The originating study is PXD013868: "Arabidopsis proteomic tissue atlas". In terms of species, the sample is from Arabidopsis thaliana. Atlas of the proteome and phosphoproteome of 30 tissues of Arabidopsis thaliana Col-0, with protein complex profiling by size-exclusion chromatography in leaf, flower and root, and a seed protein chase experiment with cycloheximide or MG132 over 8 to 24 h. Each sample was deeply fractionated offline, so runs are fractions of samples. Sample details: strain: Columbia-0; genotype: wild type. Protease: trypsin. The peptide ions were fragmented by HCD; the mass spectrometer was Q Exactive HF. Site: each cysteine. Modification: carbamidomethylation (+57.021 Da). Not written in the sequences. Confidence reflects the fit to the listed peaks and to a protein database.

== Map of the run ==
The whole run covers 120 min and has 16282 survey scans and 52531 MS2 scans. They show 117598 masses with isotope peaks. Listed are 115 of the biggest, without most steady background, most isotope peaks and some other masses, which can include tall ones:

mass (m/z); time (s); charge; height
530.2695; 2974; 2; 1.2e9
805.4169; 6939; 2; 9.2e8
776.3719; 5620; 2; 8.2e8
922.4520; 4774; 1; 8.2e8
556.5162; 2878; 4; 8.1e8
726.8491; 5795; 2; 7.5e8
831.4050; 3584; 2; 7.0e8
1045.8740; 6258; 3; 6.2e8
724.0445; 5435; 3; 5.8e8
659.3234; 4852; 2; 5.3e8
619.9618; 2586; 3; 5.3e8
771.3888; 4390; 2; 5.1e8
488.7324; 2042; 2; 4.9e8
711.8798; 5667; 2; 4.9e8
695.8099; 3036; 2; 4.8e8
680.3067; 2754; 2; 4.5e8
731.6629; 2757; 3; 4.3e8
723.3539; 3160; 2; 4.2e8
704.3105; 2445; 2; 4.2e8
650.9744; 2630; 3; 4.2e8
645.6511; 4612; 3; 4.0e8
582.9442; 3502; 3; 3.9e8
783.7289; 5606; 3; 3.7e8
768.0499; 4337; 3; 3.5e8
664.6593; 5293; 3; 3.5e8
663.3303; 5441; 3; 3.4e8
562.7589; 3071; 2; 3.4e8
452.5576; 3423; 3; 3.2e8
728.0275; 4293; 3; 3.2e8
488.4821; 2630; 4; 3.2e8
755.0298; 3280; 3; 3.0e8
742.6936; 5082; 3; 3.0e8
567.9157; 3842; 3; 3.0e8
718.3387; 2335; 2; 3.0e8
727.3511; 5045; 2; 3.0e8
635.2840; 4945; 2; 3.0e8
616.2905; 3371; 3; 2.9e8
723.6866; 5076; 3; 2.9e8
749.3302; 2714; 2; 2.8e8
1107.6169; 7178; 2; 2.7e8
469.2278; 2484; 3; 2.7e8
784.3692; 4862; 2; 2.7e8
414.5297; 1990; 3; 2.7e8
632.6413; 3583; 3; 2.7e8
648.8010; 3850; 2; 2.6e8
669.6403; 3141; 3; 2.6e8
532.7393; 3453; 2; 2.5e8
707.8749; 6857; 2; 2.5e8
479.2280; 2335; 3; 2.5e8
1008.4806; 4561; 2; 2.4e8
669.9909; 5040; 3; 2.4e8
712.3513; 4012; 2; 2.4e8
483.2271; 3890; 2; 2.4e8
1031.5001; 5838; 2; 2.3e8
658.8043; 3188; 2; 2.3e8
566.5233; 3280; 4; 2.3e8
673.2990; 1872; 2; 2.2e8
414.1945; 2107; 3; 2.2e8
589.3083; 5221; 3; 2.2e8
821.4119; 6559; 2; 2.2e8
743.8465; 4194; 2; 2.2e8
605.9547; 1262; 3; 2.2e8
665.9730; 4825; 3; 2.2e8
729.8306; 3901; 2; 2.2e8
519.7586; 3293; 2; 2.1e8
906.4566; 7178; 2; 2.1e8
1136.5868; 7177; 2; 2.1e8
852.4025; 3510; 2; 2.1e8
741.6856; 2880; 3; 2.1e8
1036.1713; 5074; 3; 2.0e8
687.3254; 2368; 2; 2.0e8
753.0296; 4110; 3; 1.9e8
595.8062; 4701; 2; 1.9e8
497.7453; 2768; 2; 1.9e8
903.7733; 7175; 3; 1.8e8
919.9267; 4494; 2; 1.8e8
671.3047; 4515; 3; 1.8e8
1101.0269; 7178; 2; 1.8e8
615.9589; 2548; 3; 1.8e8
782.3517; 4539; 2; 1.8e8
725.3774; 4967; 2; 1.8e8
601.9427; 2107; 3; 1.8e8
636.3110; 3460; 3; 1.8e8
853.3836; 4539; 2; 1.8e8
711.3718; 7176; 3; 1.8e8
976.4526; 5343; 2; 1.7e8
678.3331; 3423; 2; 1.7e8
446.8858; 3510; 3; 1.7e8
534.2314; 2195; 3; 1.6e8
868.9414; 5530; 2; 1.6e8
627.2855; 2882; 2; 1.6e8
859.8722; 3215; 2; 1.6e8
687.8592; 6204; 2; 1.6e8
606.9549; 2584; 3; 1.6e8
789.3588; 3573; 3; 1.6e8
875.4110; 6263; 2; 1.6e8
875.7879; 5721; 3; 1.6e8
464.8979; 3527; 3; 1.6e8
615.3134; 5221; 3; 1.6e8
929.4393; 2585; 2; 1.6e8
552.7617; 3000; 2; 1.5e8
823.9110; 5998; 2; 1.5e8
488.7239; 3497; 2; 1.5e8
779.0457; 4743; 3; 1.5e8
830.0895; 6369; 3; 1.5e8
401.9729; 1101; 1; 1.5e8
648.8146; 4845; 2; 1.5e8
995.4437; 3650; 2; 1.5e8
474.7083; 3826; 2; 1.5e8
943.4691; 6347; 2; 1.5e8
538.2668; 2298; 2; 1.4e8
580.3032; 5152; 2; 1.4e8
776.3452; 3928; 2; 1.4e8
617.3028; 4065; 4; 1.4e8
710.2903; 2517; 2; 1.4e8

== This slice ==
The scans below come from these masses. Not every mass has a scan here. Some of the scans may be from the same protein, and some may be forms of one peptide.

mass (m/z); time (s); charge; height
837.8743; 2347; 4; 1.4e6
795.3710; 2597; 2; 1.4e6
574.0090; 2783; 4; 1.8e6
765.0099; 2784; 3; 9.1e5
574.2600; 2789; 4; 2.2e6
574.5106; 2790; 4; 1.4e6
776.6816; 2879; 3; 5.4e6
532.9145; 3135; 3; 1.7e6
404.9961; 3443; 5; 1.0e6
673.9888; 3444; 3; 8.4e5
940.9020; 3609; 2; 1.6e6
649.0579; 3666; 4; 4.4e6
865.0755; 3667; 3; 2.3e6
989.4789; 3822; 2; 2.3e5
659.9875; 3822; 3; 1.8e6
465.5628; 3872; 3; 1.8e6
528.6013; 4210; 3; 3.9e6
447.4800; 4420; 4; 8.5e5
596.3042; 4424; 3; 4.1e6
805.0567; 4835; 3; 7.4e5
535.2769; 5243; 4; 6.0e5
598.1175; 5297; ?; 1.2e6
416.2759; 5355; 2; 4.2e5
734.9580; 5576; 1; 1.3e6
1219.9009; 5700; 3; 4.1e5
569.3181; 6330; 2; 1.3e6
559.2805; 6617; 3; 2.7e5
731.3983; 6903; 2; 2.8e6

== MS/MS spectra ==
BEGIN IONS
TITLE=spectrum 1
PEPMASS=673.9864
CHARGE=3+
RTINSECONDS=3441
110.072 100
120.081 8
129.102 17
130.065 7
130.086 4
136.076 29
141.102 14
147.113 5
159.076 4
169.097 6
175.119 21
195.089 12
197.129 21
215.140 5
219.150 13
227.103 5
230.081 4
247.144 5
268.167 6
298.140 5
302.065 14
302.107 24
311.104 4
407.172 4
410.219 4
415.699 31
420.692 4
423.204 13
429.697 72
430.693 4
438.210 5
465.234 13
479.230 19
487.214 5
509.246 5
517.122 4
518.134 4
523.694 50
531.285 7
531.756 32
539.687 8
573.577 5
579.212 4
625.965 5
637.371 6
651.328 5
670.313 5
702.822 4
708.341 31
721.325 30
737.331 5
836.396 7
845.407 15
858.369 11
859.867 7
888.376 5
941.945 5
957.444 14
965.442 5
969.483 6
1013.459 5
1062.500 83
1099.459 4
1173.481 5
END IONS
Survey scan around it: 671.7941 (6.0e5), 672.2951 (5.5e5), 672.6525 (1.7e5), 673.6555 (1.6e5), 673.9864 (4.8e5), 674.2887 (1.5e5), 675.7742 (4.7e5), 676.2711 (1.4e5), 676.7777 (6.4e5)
Fragment assignments:
110.072  imm(H)
120.081  imm(F)
136.076  imm(Y)
175.119  y1
195.089  b2
197.129  internal-VP
227.103  internal-PE
420.692  b8-H2O²⁺
429.697  b8²⁺
479.230  b9²⁺
509.246  b5
531.756  y8²⁺
721.325  b7
737.331  y5
836.396  y6
858.369  b8
957.444  b9
965.442  y7
1062.500  y8
Likeliest peptide: HGNLSPDHVPEVYHFDR picked at isotope +1
ID confidence: 99%
Alternatives: nothing close

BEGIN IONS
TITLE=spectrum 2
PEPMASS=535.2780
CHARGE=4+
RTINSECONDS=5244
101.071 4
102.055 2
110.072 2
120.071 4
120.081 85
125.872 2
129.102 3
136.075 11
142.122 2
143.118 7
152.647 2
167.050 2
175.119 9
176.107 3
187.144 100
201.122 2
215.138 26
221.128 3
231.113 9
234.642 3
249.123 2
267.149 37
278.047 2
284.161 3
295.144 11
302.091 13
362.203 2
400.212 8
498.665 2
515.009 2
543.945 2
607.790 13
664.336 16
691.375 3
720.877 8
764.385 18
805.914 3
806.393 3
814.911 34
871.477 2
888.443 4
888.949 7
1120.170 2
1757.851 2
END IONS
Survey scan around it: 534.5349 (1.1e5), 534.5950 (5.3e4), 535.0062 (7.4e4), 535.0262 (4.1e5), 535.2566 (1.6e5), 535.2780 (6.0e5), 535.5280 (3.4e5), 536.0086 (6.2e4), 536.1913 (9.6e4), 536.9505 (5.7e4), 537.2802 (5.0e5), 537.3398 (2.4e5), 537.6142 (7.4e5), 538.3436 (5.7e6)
Fragment assignments:
102.055  imm(E)
110.072  imm(H)
120.081  imm(F)
136.075  imm(Y)
175.119  y1
187.144  a2
201.122  internal-SL
215.138  b2
221.128  internal-FT-CO
231.113  internal-FT-H2O
234.642  y3²⁺
249.123  internal-FT
267.149  internal-FF-CO
295.144  internal-FF
362.203  b3
400.212  y6²⁺
607.790  y9²⁺
664.336  y10²⁺
720.877  y11²⁺
764.385  y12²⁺
805.914  y13-H2O²⁺
806.393  y13-NH3²⁺
814.911  y13²⁺
888.443  y14²⁺
888.949  y14²⁺ isotope
1757.851  y14-H2O
Likeliest peptide: TLFFTSLLYHDTTEHRR picked at isotope +1
ID confidence: 99%
Alternatives: nothing close

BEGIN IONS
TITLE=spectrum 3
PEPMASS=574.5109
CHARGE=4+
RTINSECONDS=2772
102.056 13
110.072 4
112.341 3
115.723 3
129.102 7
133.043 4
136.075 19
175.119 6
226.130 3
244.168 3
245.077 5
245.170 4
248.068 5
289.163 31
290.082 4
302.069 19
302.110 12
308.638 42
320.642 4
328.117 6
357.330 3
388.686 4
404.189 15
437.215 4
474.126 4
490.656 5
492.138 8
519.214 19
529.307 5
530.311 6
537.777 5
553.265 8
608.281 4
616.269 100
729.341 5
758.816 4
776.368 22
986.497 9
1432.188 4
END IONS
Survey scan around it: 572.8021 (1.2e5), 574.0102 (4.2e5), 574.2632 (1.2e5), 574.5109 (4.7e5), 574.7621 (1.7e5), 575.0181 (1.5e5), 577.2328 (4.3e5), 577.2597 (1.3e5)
Fragment assignments:
102.056  imm(E)
110.072  imm(H)
133.043  imm(C(cam))
175.119  y1
245.077  internal-ED
248.068  internal-SC
289.163  y2
290.082  internal-CE
308.638  y5²⁺
388.686  b7²⁺
404.189  y3
437.215  b8²⁺
492.138  internal-SCED
519.214  y4
608.281  b11-H2O²⁺
616.269  y5
729.341  y6
776.368  b7
986.497  b9
Likeliest peptide: ATLHHTDPISCEDSLPDDNR picked at isotope +2
ID confidence: 90%
Alternatives: nothing close

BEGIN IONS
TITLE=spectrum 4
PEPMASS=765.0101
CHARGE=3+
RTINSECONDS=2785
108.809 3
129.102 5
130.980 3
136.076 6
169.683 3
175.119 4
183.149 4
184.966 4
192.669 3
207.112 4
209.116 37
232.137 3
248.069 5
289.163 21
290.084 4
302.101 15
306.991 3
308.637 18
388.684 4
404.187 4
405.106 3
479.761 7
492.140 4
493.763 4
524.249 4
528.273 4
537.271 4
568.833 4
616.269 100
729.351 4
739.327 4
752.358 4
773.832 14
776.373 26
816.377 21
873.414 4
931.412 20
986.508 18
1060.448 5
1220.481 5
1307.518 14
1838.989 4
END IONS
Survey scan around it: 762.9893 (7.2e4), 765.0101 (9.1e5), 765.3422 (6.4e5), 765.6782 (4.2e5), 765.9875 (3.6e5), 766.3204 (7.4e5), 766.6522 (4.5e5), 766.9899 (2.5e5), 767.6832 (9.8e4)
Fragment assignments:
175.119  y1
248.069  internal-SC
289.163  y2
308.637  y5²⁺
388.684  b7²⁺
404.187  y3
405.106  internal-CED
492.140  internal-SCED
493.763  b9²⁺
528.273  b10-H2O²⁺
537.271  b10²⁺
616.269  y5
729.351  y6
739.327  b13²⁺
773.832  b14-H2O²⁺
776.373  b7
816.377  y7
873.414  b8
931.412  y8
986.508  b9
1060.448  y9
1220.481  y10
1307.518  y11
Likeliest peptide: ATLHHTDPISCEDSLPDDNR
ID confidence: 99%
Alternatives: nothing close

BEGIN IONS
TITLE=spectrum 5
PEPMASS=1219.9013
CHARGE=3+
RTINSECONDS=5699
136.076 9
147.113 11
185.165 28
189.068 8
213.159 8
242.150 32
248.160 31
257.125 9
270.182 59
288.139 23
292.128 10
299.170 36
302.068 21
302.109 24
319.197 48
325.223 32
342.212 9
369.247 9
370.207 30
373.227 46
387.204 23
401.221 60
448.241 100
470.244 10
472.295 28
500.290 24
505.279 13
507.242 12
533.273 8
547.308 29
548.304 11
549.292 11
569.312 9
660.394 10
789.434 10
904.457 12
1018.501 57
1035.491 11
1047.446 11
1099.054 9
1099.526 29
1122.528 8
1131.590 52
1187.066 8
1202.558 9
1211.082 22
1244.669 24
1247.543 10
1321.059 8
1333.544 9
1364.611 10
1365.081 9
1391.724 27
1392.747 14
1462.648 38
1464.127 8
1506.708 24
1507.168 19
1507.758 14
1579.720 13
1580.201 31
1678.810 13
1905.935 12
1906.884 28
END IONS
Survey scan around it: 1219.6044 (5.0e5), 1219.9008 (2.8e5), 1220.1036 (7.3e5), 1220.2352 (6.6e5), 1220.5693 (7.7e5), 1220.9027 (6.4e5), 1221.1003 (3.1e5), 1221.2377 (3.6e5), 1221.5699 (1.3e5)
Fragment assignments:
147.113  y1
185.165  a2
213.159  b2
270.182  b3
288.139  internal-GMV
373.227  a4
401.221  b4
472.295  a5
500.290  b5
507.242  y5
1047.446  y20²⁺
1247.543  y24²⁺
1321.059  y25²⁺
1364.611  y26²⁺
1462.648  y28²⁺
1579.720  y30²⁺
Likeliest peptide: VLGMVFSPVSFDSTPSSLQENEGQENGDKASGESK
ID confidence: 90%
Alternatives: nothing close

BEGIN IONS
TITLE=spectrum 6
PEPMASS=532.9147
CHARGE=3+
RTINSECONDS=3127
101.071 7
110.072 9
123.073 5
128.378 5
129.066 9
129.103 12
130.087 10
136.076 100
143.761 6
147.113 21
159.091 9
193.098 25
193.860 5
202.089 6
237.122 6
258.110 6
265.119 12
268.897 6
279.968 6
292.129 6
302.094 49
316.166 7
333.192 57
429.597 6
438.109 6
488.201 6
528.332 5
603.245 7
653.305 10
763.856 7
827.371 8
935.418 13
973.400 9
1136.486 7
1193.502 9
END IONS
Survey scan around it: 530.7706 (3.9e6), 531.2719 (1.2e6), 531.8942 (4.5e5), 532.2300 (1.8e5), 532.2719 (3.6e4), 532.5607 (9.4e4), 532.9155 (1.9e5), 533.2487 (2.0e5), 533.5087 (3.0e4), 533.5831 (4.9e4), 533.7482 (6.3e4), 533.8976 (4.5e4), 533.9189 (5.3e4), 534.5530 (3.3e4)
Fragment assignments:
101.071  a2
129.066  b2
129.103  y1-H2O
130.087  y1-NH3
136.076  imm(Y)
147.113  y1
159.091  imm(W)
258.110  internal-EQ
292.129  b3
316.166  y2-NH3
333.192  y2
653.305  y10²⁺
935.418  y7
Likeliest peptide: AGYEQISERDDWK
ID confidence: 90%
Alternatives: nothing close

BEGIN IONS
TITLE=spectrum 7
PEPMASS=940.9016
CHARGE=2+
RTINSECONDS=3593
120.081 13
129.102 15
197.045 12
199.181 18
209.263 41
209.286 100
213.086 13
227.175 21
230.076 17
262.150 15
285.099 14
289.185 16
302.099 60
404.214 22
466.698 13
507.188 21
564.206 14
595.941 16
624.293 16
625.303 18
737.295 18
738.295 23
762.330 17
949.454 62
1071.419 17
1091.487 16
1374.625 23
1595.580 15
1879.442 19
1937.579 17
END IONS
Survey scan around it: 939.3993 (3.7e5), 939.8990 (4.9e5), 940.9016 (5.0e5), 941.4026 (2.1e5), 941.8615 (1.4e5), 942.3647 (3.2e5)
Fragment assignments:
120.081  imm(F)
213.086  b2
262.150  y2
507.188  b4
564.206  b5
1091.487  y11
Likeliest peptide: DPFM(ox)GPEGGESADDVVSR
ID confidence: 90%
Alternatives: nothing close

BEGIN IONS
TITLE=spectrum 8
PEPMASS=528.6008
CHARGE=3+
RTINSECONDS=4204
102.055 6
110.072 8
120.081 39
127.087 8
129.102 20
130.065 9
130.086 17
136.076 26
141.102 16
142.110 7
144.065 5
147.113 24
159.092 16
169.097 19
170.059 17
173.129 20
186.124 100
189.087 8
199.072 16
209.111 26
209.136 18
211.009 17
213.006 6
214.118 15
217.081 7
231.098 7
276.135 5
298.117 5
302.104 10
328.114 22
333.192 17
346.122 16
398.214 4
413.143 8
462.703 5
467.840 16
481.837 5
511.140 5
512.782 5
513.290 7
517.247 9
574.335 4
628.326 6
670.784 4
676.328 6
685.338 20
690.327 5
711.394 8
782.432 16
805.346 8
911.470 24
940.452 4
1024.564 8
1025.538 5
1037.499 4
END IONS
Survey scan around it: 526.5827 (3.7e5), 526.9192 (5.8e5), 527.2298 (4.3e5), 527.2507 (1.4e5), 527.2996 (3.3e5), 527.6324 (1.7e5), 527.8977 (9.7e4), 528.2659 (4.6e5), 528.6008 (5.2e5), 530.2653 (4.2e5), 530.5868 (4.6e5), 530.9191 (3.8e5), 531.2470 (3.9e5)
Fragment assignments:
102.055  imm(E)
110.072  imm(H)
129.102  y1-H2O
130.086  y1-NH3
147.113  y1
159.092  imm(W)
186.124  a2
214.118  b2
328.114  internal-DTE-H2O
333.192  y2
346.122  internal-DTE
512.782  y8²⁺
574.335  y4
685.338  y11²⁺
711.394  y5
782.432  y6
911.470  y7
1024.564  y8
Likeliest peptide: NVDTEIEAHQLWK picked at isotope +1
ID confidence: 99%
Alternatives: nothing close

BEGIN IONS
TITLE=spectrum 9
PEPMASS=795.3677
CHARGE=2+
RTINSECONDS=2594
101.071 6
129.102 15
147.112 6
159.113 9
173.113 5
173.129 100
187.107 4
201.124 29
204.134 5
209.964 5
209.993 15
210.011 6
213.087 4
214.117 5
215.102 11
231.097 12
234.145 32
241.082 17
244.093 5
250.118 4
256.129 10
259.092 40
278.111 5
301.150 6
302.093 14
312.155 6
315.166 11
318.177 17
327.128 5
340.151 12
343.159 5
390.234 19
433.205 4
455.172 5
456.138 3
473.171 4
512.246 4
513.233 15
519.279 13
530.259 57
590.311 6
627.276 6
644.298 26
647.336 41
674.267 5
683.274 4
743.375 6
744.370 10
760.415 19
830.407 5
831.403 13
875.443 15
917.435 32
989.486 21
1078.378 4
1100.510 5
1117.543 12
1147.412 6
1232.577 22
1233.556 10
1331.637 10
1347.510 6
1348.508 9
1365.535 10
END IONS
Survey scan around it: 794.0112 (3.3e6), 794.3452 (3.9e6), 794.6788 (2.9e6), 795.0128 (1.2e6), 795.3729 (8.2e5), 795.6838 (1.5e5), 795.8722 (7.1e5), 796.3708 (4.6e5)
Fragment assignments:
101.071  imm(Q)
129.102  y1-H2O
147.112  y1
231.097  a2
234.145  y2
241.082  b2-H2O
259.092  b2
315.166  y7-H2O²⁺
340.151  b3-H2O
343.159  internal-VDQ
390.234  y4
455.172  b4-H2O
519.279  y5
590.311  y6
647.336  y7
760.415  y8
875.443  y9
989.486  y10
1100.510  y11-NH3
1117.543  y11
1232.577  y12
1331.637  y13
Likeliest peptide: EEVDQNDLGAEGVSK
ID confidence: 99%
Alternatives: nothing close
Apparently also in the isolation window: TVNYDSHDETDSVSSVNPDNGK/3 at m/z 794.01, with b2 201.124, y2 204.134, y3 318.177, y4 433.205, y5 530.259, y6 644.298, y9 917.435

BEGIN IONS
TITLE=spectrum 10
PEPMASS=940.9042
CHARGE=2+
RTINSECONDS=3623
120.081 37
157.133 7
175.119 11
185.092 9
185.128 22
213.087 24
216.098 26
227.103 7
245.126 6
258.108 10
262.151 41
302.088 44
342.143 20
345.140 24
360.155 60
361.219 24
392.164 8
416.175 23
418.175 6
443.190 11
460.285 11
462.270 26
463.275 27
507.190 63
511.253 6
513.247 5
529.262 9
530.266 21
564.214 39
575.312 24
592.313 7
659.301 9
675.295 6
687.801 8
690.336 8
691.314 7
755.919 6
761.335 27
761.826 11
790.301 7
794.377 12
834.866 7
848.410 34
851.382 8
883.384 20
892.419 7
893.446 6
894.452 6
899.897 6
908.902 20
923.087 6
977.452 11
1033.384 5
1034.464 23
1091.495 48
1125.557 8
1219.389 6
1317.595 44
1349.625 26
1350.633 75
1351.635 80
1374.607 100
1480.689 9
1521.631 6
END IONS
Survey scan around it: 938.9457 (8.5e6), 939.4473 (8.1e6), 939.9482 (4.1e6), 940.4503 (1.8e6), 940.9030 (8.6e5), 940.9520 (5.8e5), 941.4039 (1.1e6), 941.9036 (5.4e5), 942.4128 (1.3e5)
Same precursor as scan 7. Shared peaks include scan 7's b2, b4, b5, y2 and y11.
Fragment assignments:
120.081  imm(F)
175.119  y1
185.092  a2
213.087  b2
227.103  internal-PE
245.126  y2-NH3
262.151  y2
342.143  b3-H2O
345.140  internal-GESA
360.155  b3
361.219  y3
392.164  internal-PFM(ox)
443.190  b4-CH4SO
460.285  y4
507.190  b4
564.214  b5
575.312  y5
659.301  y13²⁺
687.801  y14²⁺
690.336  y6
761.335  y15²⁺
790.301  b7
834.866  y16²⁺
848.410  y8
851.382  y17-CH4SO²⁺
883.384  y17²⁺
908.902  prec-CH4SO²⁺
977.452  y9
1033.384  b10
1034.464  y10
1091.495  y11
1317.595  y13
1374.607  y14
1521.631  y15
Likeliest peptide: DPFM(ox)GPEGGESADDVVSR
ID confidence: 99%
Alternatives: nothing close

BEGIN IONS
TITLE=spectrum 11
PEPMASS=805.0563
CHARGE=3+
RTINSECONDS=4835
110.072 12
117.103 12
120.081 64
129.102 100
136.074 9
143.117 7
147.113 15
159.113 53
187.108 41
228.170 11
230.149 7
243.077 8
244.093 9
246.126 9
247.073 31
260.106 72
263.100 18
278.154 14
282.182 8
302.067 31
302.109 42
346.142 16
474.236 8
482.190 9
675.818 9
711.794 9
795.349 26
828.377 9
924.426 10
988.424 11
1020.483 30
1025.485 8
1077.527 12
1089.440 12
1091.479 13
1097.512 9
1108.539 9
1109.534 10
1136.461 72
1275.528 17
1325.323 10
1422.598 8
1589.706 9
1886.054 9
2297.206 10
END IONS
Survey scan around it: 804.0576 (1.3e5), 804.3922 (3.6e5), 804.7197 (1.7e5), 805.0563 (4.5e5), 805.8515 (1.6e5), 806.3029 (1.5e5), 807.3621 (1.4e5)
Fragment assignments: no ion series assigned
Likeliest peptide: not identified

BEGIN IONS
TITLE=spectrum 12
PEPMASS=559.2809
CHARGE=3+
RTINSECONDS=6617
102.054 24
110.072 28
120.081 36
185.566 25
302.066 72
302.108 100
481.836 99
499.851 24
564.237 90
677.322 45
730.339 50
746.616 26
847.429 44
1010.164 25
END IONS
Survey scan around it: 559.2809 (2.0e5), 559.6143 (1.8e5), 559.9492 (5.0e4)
Fragment assignments:
102.054  imm(E)
110.072  imm(H)
564.237  b5
677.322  b6
730.339  y5
847.429  b8
Likeliest peptide: (pyro)-QSLDHLVAVMEHWK
ID confidence: 90%
Alternatives: nothing close

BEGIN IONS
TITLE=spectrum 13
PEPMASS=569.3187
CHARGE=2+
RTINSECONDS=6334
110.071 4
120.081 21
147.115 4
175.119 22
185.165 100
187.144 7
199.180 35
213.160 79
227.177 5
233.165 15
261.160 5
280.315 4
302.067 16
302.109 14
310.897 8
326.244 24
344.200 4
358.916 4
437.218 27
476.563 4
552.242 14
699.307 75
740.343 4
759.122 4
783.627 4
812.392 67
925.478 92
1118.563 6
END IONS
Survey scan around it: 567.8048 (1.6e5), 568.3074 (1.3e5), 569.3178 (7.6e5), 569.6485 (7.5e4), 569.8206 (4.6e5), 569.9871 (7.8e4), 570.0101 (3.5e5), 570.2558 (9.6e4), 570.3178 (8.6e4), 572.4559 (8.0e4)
Fragment assignments:
120.081  imm(F)
175.119  y1
185.165  a2
199.180  internal-IL-CO
213.160  b2
227.177  internal-IL
233.165  internal-LF-CO
261.160  internal-LF
326.244  b3
437.218  y3
552.242  y4
699.307  y5
812.392  y6
925.478  y7
Likeliest peptide: IVILFDFDR
ID confidence: 99%
Alternatives: nothing close

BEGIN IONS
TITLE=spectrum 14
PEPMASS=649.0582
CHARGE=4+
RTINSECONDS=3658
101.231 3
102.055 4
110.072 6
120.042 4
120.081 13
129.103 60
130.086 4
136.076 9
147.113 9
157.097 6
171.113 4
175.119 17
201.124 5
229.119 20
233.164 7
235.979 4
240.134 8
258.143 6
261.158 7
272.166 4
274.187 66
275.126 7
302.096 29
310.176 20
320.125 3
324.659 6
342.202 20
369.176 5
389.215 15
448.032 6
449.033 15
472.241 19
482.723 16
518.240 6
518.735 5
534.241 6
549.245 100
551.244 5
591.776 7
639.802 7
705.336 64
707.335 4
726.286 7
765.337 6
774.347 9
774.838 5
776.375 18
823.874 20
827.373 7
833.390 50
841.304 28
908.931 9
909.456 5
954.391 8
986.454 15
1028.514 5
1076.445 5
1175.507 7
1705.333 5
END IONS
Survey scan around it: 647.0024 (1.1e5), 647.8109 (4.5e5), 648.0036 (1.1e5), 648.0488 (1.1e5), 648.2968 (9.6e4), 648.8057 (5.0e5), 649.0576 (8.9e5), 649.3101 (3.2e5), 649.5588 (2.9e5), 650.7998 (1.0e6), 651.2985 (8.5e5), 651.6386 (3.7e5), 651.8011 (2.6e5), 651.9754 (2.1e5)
Fragment assignments:
102.055  a1
129.103  internal-GV-CO
157.097  internal-GV
171.113  internal-LG
175.119  y1
201.124  internal-EV-CO
229.119  internal-EV
240.134  b2-H2O
258.143  b2
274.187  y2
275.126  y4²⁺
324.659  y5²⁺
369.176  b3-H2O
389.215  y3
472.241  internal-VKED
549.245  y4
705.336  y6
765.337  b13-H2O²⁺
774.347  b13²⁺
776.375  y7
823.874  b14²⁺
833.390  y8
908.931  b16²⁺
1028.514  y10-NH3
1076.445  b9
1175.507  b10
Likeliest peptide: EKETDENTEVKEDVLGAGVCDVR picked at isotope +1
ID confidence: 99%
Alternatives: nothing close

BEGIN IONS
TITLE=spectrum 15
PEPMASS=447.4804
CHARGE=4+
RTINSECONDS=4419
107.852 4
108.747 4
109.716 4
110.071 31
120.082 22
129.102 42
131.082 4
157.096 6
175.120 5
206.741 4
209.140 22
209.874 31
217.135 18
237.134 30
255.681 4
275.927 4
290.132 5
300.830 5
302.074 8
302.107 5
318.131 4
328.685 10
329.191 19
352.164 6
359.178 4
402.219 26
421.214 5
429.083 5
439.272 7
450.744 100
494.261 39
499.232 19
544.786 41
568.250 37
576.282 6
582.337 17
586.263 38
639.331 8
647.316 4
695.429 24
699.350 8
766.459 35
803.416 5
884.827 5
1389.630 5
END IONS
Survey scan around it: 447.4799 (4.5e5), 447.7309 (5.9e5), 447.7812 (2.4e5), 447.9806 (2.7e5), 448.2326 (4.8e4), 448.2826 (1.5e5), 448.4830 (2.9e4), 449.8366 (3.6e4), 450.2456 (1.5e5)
Fragment assignments:
110.071  imm(H)
120.082  imm(F)
175.120  y1
209.140  a2
237.134  b2
300.830  y9³⁺
328.685  y7²⁺
329.191  y3
352.164  b3
402.219  y8²⁺
450.744  y9²⁺
494.261  y10²⁺
499.232  b4
544.786  y11²⁺
568.250  b5-H2O
586.263  b5
639.331  y7-NH3
699.350  b6
Likeliest peptide: HVDFSLTSPFGGGRPGR
ID confidence: 99%
Alternatives: nothing close

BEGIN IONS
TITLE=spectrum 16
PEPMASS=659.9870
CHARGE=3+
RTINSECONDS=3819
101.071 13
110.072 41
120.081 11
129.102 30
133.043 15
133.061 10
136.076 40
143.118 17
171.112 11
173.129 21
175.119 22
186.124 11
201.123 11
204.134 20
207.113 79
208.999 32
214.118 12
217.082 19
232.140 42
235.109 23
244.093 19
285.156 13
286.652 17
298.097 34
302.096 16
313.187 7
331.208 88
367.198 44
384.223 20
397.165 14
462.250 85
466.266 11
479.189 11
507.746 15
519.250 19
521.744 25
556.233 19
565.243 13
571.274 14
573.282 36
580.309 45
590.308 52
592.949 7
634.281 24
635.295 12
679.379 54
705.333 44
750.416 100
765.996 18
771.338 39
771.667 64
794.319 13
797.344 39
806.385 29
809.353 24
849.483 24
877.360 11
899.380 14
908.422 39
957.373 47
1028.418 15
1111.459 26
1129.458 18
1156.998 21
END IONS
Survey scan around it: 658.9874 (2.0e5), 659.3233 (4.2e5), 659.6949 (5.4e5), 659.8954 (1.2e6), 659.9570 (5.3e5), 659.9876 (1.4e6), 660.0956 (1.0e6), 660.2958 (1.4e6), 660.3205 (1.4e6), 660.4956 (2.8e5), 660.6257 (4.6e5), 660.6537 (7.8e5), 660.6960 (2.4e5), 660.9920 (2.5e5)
Fragment assignments:
120.081  imm(F)
129.102  y1-H2O
136.076  imm(Y)
186.124  y2-H2O
204.134  y2
207.113  a2
235.109  b2
285.156  internal-AVN
313.187  internal-VNV
367.198  y3
384.223  internal-VAVN
466.266  y4
556.233  b9-H2O²⁺
565.243  b9²⁺
580.309  y5
679.379  y6
750.416  y7
806.385  b14²⁺
849.483  y8
899.380  b7
1028.418  b8
1111.459  b9-H2O
1129.458  b9
Likeliest peptide: SFYKEEDETVAVNVYGK
ID confidence: 99%
Alternatives: nothing close
Apparently also in the isolation window: KLCEYDVICYDDQTR/3 at m/z 659.96, with y1 175.119, y4 519.250, y5 634.281, y6 797.344, b6 809.353, b7 908.422, y7 957.373

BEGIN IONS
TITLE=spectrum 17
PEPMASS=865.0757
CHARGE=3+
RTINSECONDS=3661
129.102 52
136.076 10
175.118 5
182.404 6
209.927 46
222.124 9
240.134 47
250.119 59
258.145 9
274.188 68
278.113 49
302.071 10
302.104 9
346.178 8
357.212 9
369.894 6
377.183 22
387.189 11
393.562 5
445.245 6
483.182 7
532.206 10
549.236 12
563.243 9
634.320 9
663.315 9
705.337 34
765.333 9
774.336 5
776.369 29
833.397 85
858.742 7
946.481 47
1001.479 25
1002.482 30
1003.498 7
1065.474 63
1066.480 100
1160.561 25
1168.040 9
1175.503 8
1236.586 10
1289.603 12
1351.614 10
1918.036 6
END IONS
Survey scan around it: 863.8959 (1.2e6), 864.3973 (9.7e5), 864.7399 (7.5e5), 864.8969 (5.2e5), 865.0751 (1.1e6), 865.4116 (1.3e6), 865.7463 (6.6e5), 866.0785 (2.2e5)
Fragment assignments:
175.118  y1
240.134  b2-H2O
258.145  b2
274.188  y2
357.212  internal-EVK
387.189  b3
549.236  y4
705.337  y6
765.333  b13-H2O²⁺
774.336  b13²⁺
776.369  y7
833.397  y8
858.742  prec-H2O³⁺
946.481  y9
1160.561  y11
1168.040  y21²⁺
1175.503  b10
1289.603  y12
Likeliest peptide: EKETDENTEVKEDVLGAGVCDVR picked at isotope +1
ID confidence: 99%
Alternatives: nothing close

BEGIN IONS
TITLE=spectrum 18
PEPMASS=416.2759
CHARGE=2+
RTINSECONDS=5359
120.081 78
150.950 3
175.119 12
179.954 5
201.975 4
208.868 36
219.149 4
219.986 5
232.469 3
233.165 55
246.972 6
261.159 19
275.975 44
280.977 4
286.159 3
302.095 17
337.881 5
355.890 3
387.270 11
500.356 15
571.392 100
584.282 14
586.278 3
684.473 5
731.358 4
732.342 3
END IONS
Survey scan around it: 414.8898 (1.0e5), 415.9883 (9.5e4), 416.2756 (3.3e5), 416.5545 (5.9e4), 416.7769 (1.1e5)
Fragment assignments:
120.081  imm(F)
175.119  y1
233.165  a2
261.159  b2
387.270  y3
500.356  y4
571.392  y5
684.473  y6
Likeliest peptide: FLALVLR
ID confidence: 99%
Alternatives: nothing close

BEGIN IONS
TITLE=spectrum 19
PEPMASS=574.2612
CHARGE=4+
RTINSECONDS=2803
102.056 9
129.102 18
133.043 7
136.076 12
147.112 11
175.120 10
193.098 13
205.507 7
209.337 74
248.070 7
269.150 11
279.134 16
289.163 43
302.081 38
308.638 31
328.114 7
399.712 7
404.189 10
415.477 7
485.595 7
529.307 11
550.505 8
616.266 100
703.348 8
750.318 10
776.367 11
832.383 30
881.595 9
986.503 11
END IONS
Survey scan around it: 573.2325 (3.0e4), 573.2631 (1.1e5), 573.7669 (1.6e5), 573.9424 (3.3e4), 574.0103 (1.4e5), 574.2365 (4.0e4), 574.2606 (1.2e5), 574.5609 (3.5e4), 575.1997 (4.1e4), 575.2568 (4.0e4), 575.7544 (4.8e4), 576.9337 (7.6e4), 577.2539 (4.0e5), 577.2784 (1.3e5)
Fragment assignments:
102.056  imm(E)
133.043  imm(C(cam))
175.120  y1
248.070  internal-SC
289.163  y2
308.638  y5²⁺
328.114  internal-PDD
404.189  y3
616.266  y5
750.318  y13-H2O²⁺
776.367  b7
986.503  b9
Likeliest peptide: ATLHHTDPISCEDSLPDDNR picked at isotope +1
ID confidence: 90%
Alternatives: nothing close

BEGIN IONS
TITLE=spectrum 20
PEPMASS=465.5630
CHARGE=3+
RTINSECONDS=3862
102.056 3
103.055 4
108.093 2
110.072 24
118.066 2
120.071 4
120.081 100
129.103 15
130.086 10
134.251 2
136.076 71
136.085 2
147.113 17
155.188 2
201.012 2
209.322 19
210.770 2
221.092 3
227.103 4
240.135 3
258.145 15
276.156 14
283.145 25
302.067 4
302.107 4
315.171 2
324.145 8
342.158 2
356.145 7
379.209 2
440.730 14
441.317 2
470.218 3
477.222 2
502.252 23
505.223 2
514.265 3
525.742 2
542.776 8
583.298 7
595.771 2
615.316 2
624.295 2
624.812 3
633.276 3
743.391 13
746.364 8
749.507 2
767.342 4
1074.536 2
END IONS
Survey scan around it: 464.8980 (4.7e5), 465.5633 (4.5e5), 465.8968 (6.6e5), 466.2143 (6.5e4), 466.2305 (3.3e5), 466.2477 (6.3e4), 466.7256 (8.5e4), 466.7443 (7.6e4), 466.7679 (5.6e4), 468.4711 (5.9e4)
Fragment assignments:
102.056  imm(E)
110.072  imm(H)
120.081  imm(F)
129.103  y1-H2O
130.086  y1-NH3
136.076  imm(Y)
147.113  y1
221.092  internal-YG
227.103  internal-PE
258.145  y2-H2O
276.156  y2
283.145  a2
342.158  internal-GFH
356.145  internal-PEE
379.209  internal-HGAI
440.730  y8²⁺
502.252  y4
505.223  internal-YGFH
514.265  y9²⁺
542.776  y10²⁺
743.391  y7
Likeliest peptide: FYGFHGAIPEEK
ID confidence: 99%
Alternatives: nothing close

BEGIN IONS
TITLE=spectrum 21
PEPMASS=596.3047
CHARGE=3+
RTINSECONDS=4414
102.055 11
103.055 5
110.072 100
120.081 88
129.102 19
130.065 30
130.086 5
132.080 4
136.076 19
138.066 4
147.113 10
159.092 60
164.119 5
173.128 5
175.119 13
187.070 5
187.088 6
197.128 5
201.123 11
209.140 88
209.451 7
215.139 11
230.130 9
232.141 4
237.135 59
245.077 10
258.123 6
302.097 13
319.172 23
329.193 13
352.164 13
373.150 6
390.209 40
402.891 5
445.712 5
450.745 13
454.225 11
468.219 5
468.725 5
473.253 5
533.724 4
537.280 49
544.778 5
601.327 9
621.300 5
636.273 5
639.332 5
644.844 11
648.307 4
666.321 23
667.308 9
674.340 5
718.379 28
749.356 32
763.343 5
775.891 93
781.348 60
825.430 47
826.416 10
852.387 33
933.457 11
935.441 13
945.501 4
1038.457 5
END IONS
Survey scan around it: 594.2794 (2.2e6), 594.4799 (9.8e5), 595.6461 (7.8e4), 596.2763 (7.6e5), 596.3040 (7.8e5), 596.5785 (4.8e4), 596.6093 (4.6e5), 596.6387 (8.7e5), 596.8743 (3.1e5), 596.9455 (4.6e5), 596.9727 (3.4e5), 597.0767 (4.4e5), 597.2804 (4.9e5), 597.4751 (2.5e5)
Same neutral mass as scan 15, in a different charge state and at about the same time. The peaks in common include that scan's b2, b3, y1, y3, y9²⁺ and y11²⁺.
Fragment assignments:
110.072  imm(H)
120.081  imm(F)
175.119  y1
197.128  internal-LT-H2O
209.140  a2
215.139  internal-LT
232.141  y2
237.135  b2
329.193  y3
352.164  b3
450.745  y9²⁺
544.778  y11²⁺
601.327  y12²⁺
639.332  y7-NH3
644.844  y13²⁺
718.379  y14²⁺
775.891  y15²⁺
825.430  y16²⁺
Likeliest peptide: HVDFSLTSPFGGGRPGR
ID confidence: 99%
Alternatives: nothing close
Apparently also in the isolation window: LSHGPEQWADEFASGR/3 at m/z 596.28, with b2 201.123, y3 319.172, y4 390.209, y5 537.280, b6 621.300, y6 666.321, b7 749.356, y7 781.348, y8 852.387, b8 935.441

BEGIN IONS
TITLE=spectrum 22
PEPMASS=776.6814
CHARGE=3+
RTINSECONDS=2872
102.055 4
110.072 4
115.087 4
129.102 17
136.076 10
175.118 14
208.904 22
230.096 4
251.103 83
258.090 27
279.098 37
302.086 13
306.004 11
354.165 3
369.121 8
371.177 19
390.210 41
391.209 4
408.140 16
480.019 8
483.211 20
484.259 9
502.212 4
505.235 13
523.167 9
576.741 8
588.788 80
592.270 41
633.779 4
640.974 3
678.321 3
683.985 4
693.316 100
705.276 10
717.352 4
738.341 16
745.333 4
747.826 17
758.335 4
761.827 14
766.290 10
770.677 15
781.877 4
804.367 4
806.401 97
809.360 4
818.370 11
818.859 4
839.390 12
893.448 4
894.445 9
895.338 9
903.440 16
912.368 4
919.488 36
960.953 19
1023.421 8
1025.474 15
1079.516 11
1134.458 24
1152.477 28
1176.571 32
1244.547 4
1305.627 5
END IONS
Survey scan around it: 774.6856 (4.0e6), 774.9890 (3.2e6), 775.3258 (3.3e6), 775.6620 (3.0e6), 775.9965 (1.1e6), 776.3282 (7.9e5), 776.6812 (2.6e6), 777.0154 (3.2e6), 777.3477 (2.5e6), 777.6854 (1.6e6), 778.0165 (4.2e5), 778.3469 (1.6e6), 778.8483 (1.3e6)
Fragment assignments:
102.055  imm(E)
136.076  imm(Y)
175.118  y1
230.096  internal-PC-CO
251.103  a2
258.090  internal-PC
279.098  b2
371.177  internal-PCI
390.210  y3
408.140  b3
484.259  internal-PCIL
502.212  internal-DEKE
505.235  y4
523.167  b4
576.741  b9²⁺
588.788  y10²⁺
592.270  y5
640.974  y16³⁺
683.985  y17³⁺
693.316  y6
705.276  b11²⁺
717.352  y12²⁺
738.341  y18³⁺
761.827  b12²⁺
766.290  b6
770.677  prec-H2O³⁺
781.877  y13²⁺
806.401  y7
809.360  b13-H2O²⁺
818.370  b13²⁺
839.390  y14²⁺
894.445  y15-H2O²⁺
895.338  b7
903.440  y15²⁺
919.488  y8
960.953  y16²⁺
1023.421  b8
1025.474  y17²⁺
1079.516  y9
1134.458  b9-H2O
1152.477  b9
1176.571  y10
1305.627  y11
Likeliest peptide: DYEDKDEKEPCILTSDSQR
ID confidence: 99%
Alternatives: nothing close

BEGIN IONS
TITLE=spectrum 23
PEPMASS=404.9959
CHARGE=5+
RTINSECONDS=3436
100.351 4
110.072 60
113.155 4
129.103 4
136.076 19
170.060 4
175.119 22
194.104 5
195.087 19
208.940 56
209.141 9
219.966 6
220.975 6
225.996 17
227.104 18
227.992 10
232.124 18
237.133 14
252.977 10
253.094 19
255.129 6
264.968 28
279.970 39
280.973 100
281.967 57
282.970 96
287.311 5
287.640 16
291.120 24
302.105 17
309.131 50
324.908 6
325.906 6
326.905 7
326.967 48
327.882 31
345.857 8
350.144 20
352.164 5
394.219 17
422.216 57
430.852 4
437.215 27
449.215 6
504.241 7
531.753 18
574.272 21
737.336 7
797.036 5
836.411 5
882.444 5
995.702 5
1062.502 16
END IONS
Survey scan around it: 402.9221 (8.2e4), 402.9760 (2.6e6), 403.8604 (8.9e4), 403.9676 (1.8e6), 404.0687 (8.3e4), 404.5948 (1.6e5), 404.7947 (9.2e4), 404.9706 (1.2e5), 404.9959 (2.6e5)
Fragment assignments:
110.072  imm(H)
136.076  imm(Y)
175.119  y1
195.087  b2
255.129  b5²⁺
287.640  y4²⁺
291.120  b3-H2O
309.131  b3
350.144  internal-PDH
352.164  b7-H2O²⁺
394.219  a4
422.216  b4
437.215  y3
449.215  internal-PDHV
504.241  y12³⁺
531.753  y8²⁺
574.272  y4
737.336  y5
836.411  y6
1062.502  y8
Likeliest peptide: HGNLSPDHVPEVYHFDR picked at isotope +2
ID confidence: 99%
Alternatives: nothing close

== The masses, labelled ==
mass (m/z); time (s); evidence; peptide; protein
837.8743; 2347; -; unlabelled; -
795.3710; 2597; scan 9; EEVDQNDLGAEGVSK; F20B18.300
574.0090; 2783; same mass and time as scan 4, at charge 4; ATLHHTDPISCEDSLPDDNR; F20B18.300
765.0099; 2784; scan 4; ATLHHTDPISCEDSLPDDNR; F20B18.300
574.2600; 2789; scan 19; ATLHHTDPISCEDSLPDDNR picked at isotope +1; F20B18.300
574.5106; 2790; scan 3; ATLHHTDPISCEDSLPDDNR picked at isotope +2; F20B18.300
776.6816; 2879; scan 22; DYEDKDEKEPCILTSDSQR; AAAS
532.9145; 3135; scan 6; AGYEQISERDDWK; Aspartyl aminopeptidase-like protein (Q8LF32)
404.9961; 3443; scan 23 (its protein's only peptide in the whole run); HGNLSPDHVPEVYHFDR picked at isotope +2; MTK (rests on one peptide)
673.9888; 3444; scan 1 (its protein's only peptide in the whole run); HGNLSPDHVPEVYHFDR picked at isotope +1; MTK (rests on one peptide)
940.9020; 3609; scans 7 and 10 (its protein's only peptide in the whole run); DPFM(ox)GPEGGESADDVVSR; F22I13.140 (rests on one peptide)
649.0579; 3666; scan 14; EKETDENTEVKEDVLGAGVCDVR picked at isotope +1; F20B18.300
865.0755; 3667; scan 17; EKETDENTEVKEDVLGAGVCDVR picked at isotope +1; F20B18.300
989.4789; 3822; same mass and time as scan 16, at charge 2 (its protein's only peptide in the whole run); SFYKEEDETVAVNVYGK; RmlD-like substrate binding domain-containing protein (A0A5S9XNN3) (rests on one peptide)
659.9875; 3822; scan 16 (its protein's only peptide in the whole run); SFYKEEDETVAVNVYGK; RmlD-like substrate binding domain-containing protein (A0A5S9XNN3) (rests on one peptide)
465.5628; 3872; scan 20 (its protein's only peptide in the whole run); FYGFHGAIPEEK; FOLB2 (rests on one peptide)
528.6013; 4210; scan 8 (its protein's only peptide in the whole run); NVDTEIEAHQLWK picked at isotope +1; GPI transamidase component Gpi16 subunit family protein (A0A384K908) (rests on one peptide)
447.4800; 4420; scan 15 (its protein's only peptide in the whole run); HVDFSLTSPFGGGRPGR; RPS9C (rests on one peptide)
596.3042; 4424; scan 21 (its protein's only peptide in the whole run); HVDFSLTSPFGGGRPGR; RPS9C (rests on one peptide)
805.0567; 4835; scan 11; unlabelled; -
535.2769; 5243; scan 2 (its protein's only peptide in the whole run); TLFFTSLLYHDTTEHRR picked at isotope +1; MTK (rests on one peptide)
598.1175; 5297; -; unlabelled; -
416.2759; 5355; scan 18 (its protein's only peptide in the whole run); FLALVLR; RH10 (rests on one peptide)
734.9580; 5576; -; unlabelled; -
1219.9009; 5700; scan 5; VLGMVFSPVSFDSTPSSLQENEGQENGDKASGESK; AAAS
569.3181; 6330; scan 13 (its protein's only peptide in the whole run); IVILFDFDR; At4g29530 (rests on one peptide)
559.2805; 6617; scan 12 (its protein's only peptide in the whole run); (pyro)-QSLDHLVAVMEHWK; RPP2A (rests on one peptide)
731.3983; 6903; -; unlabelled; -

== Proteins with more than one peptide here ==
- Scans 1, 2 and 23: 2 peptides of Methylthioribose kinase (MTK, Q9C6D2). These scans cover residues 93-109 and 150-166 of its 420 residues.
- Scans 3, 4, 9, 14, 17 and 19: 3 peptides of Uncharacterized protein AT4g26190 (F20B18.300, Q9SZJ0). These scans cover residues 110-129, 496-518 and 747-761 of its 1067 residues.
- Scans 5 and 22: 2 peptides of Aladin (AAAS, Q8GWR1). These scans cover residues 37-71 and 127-145 of its 447 residues.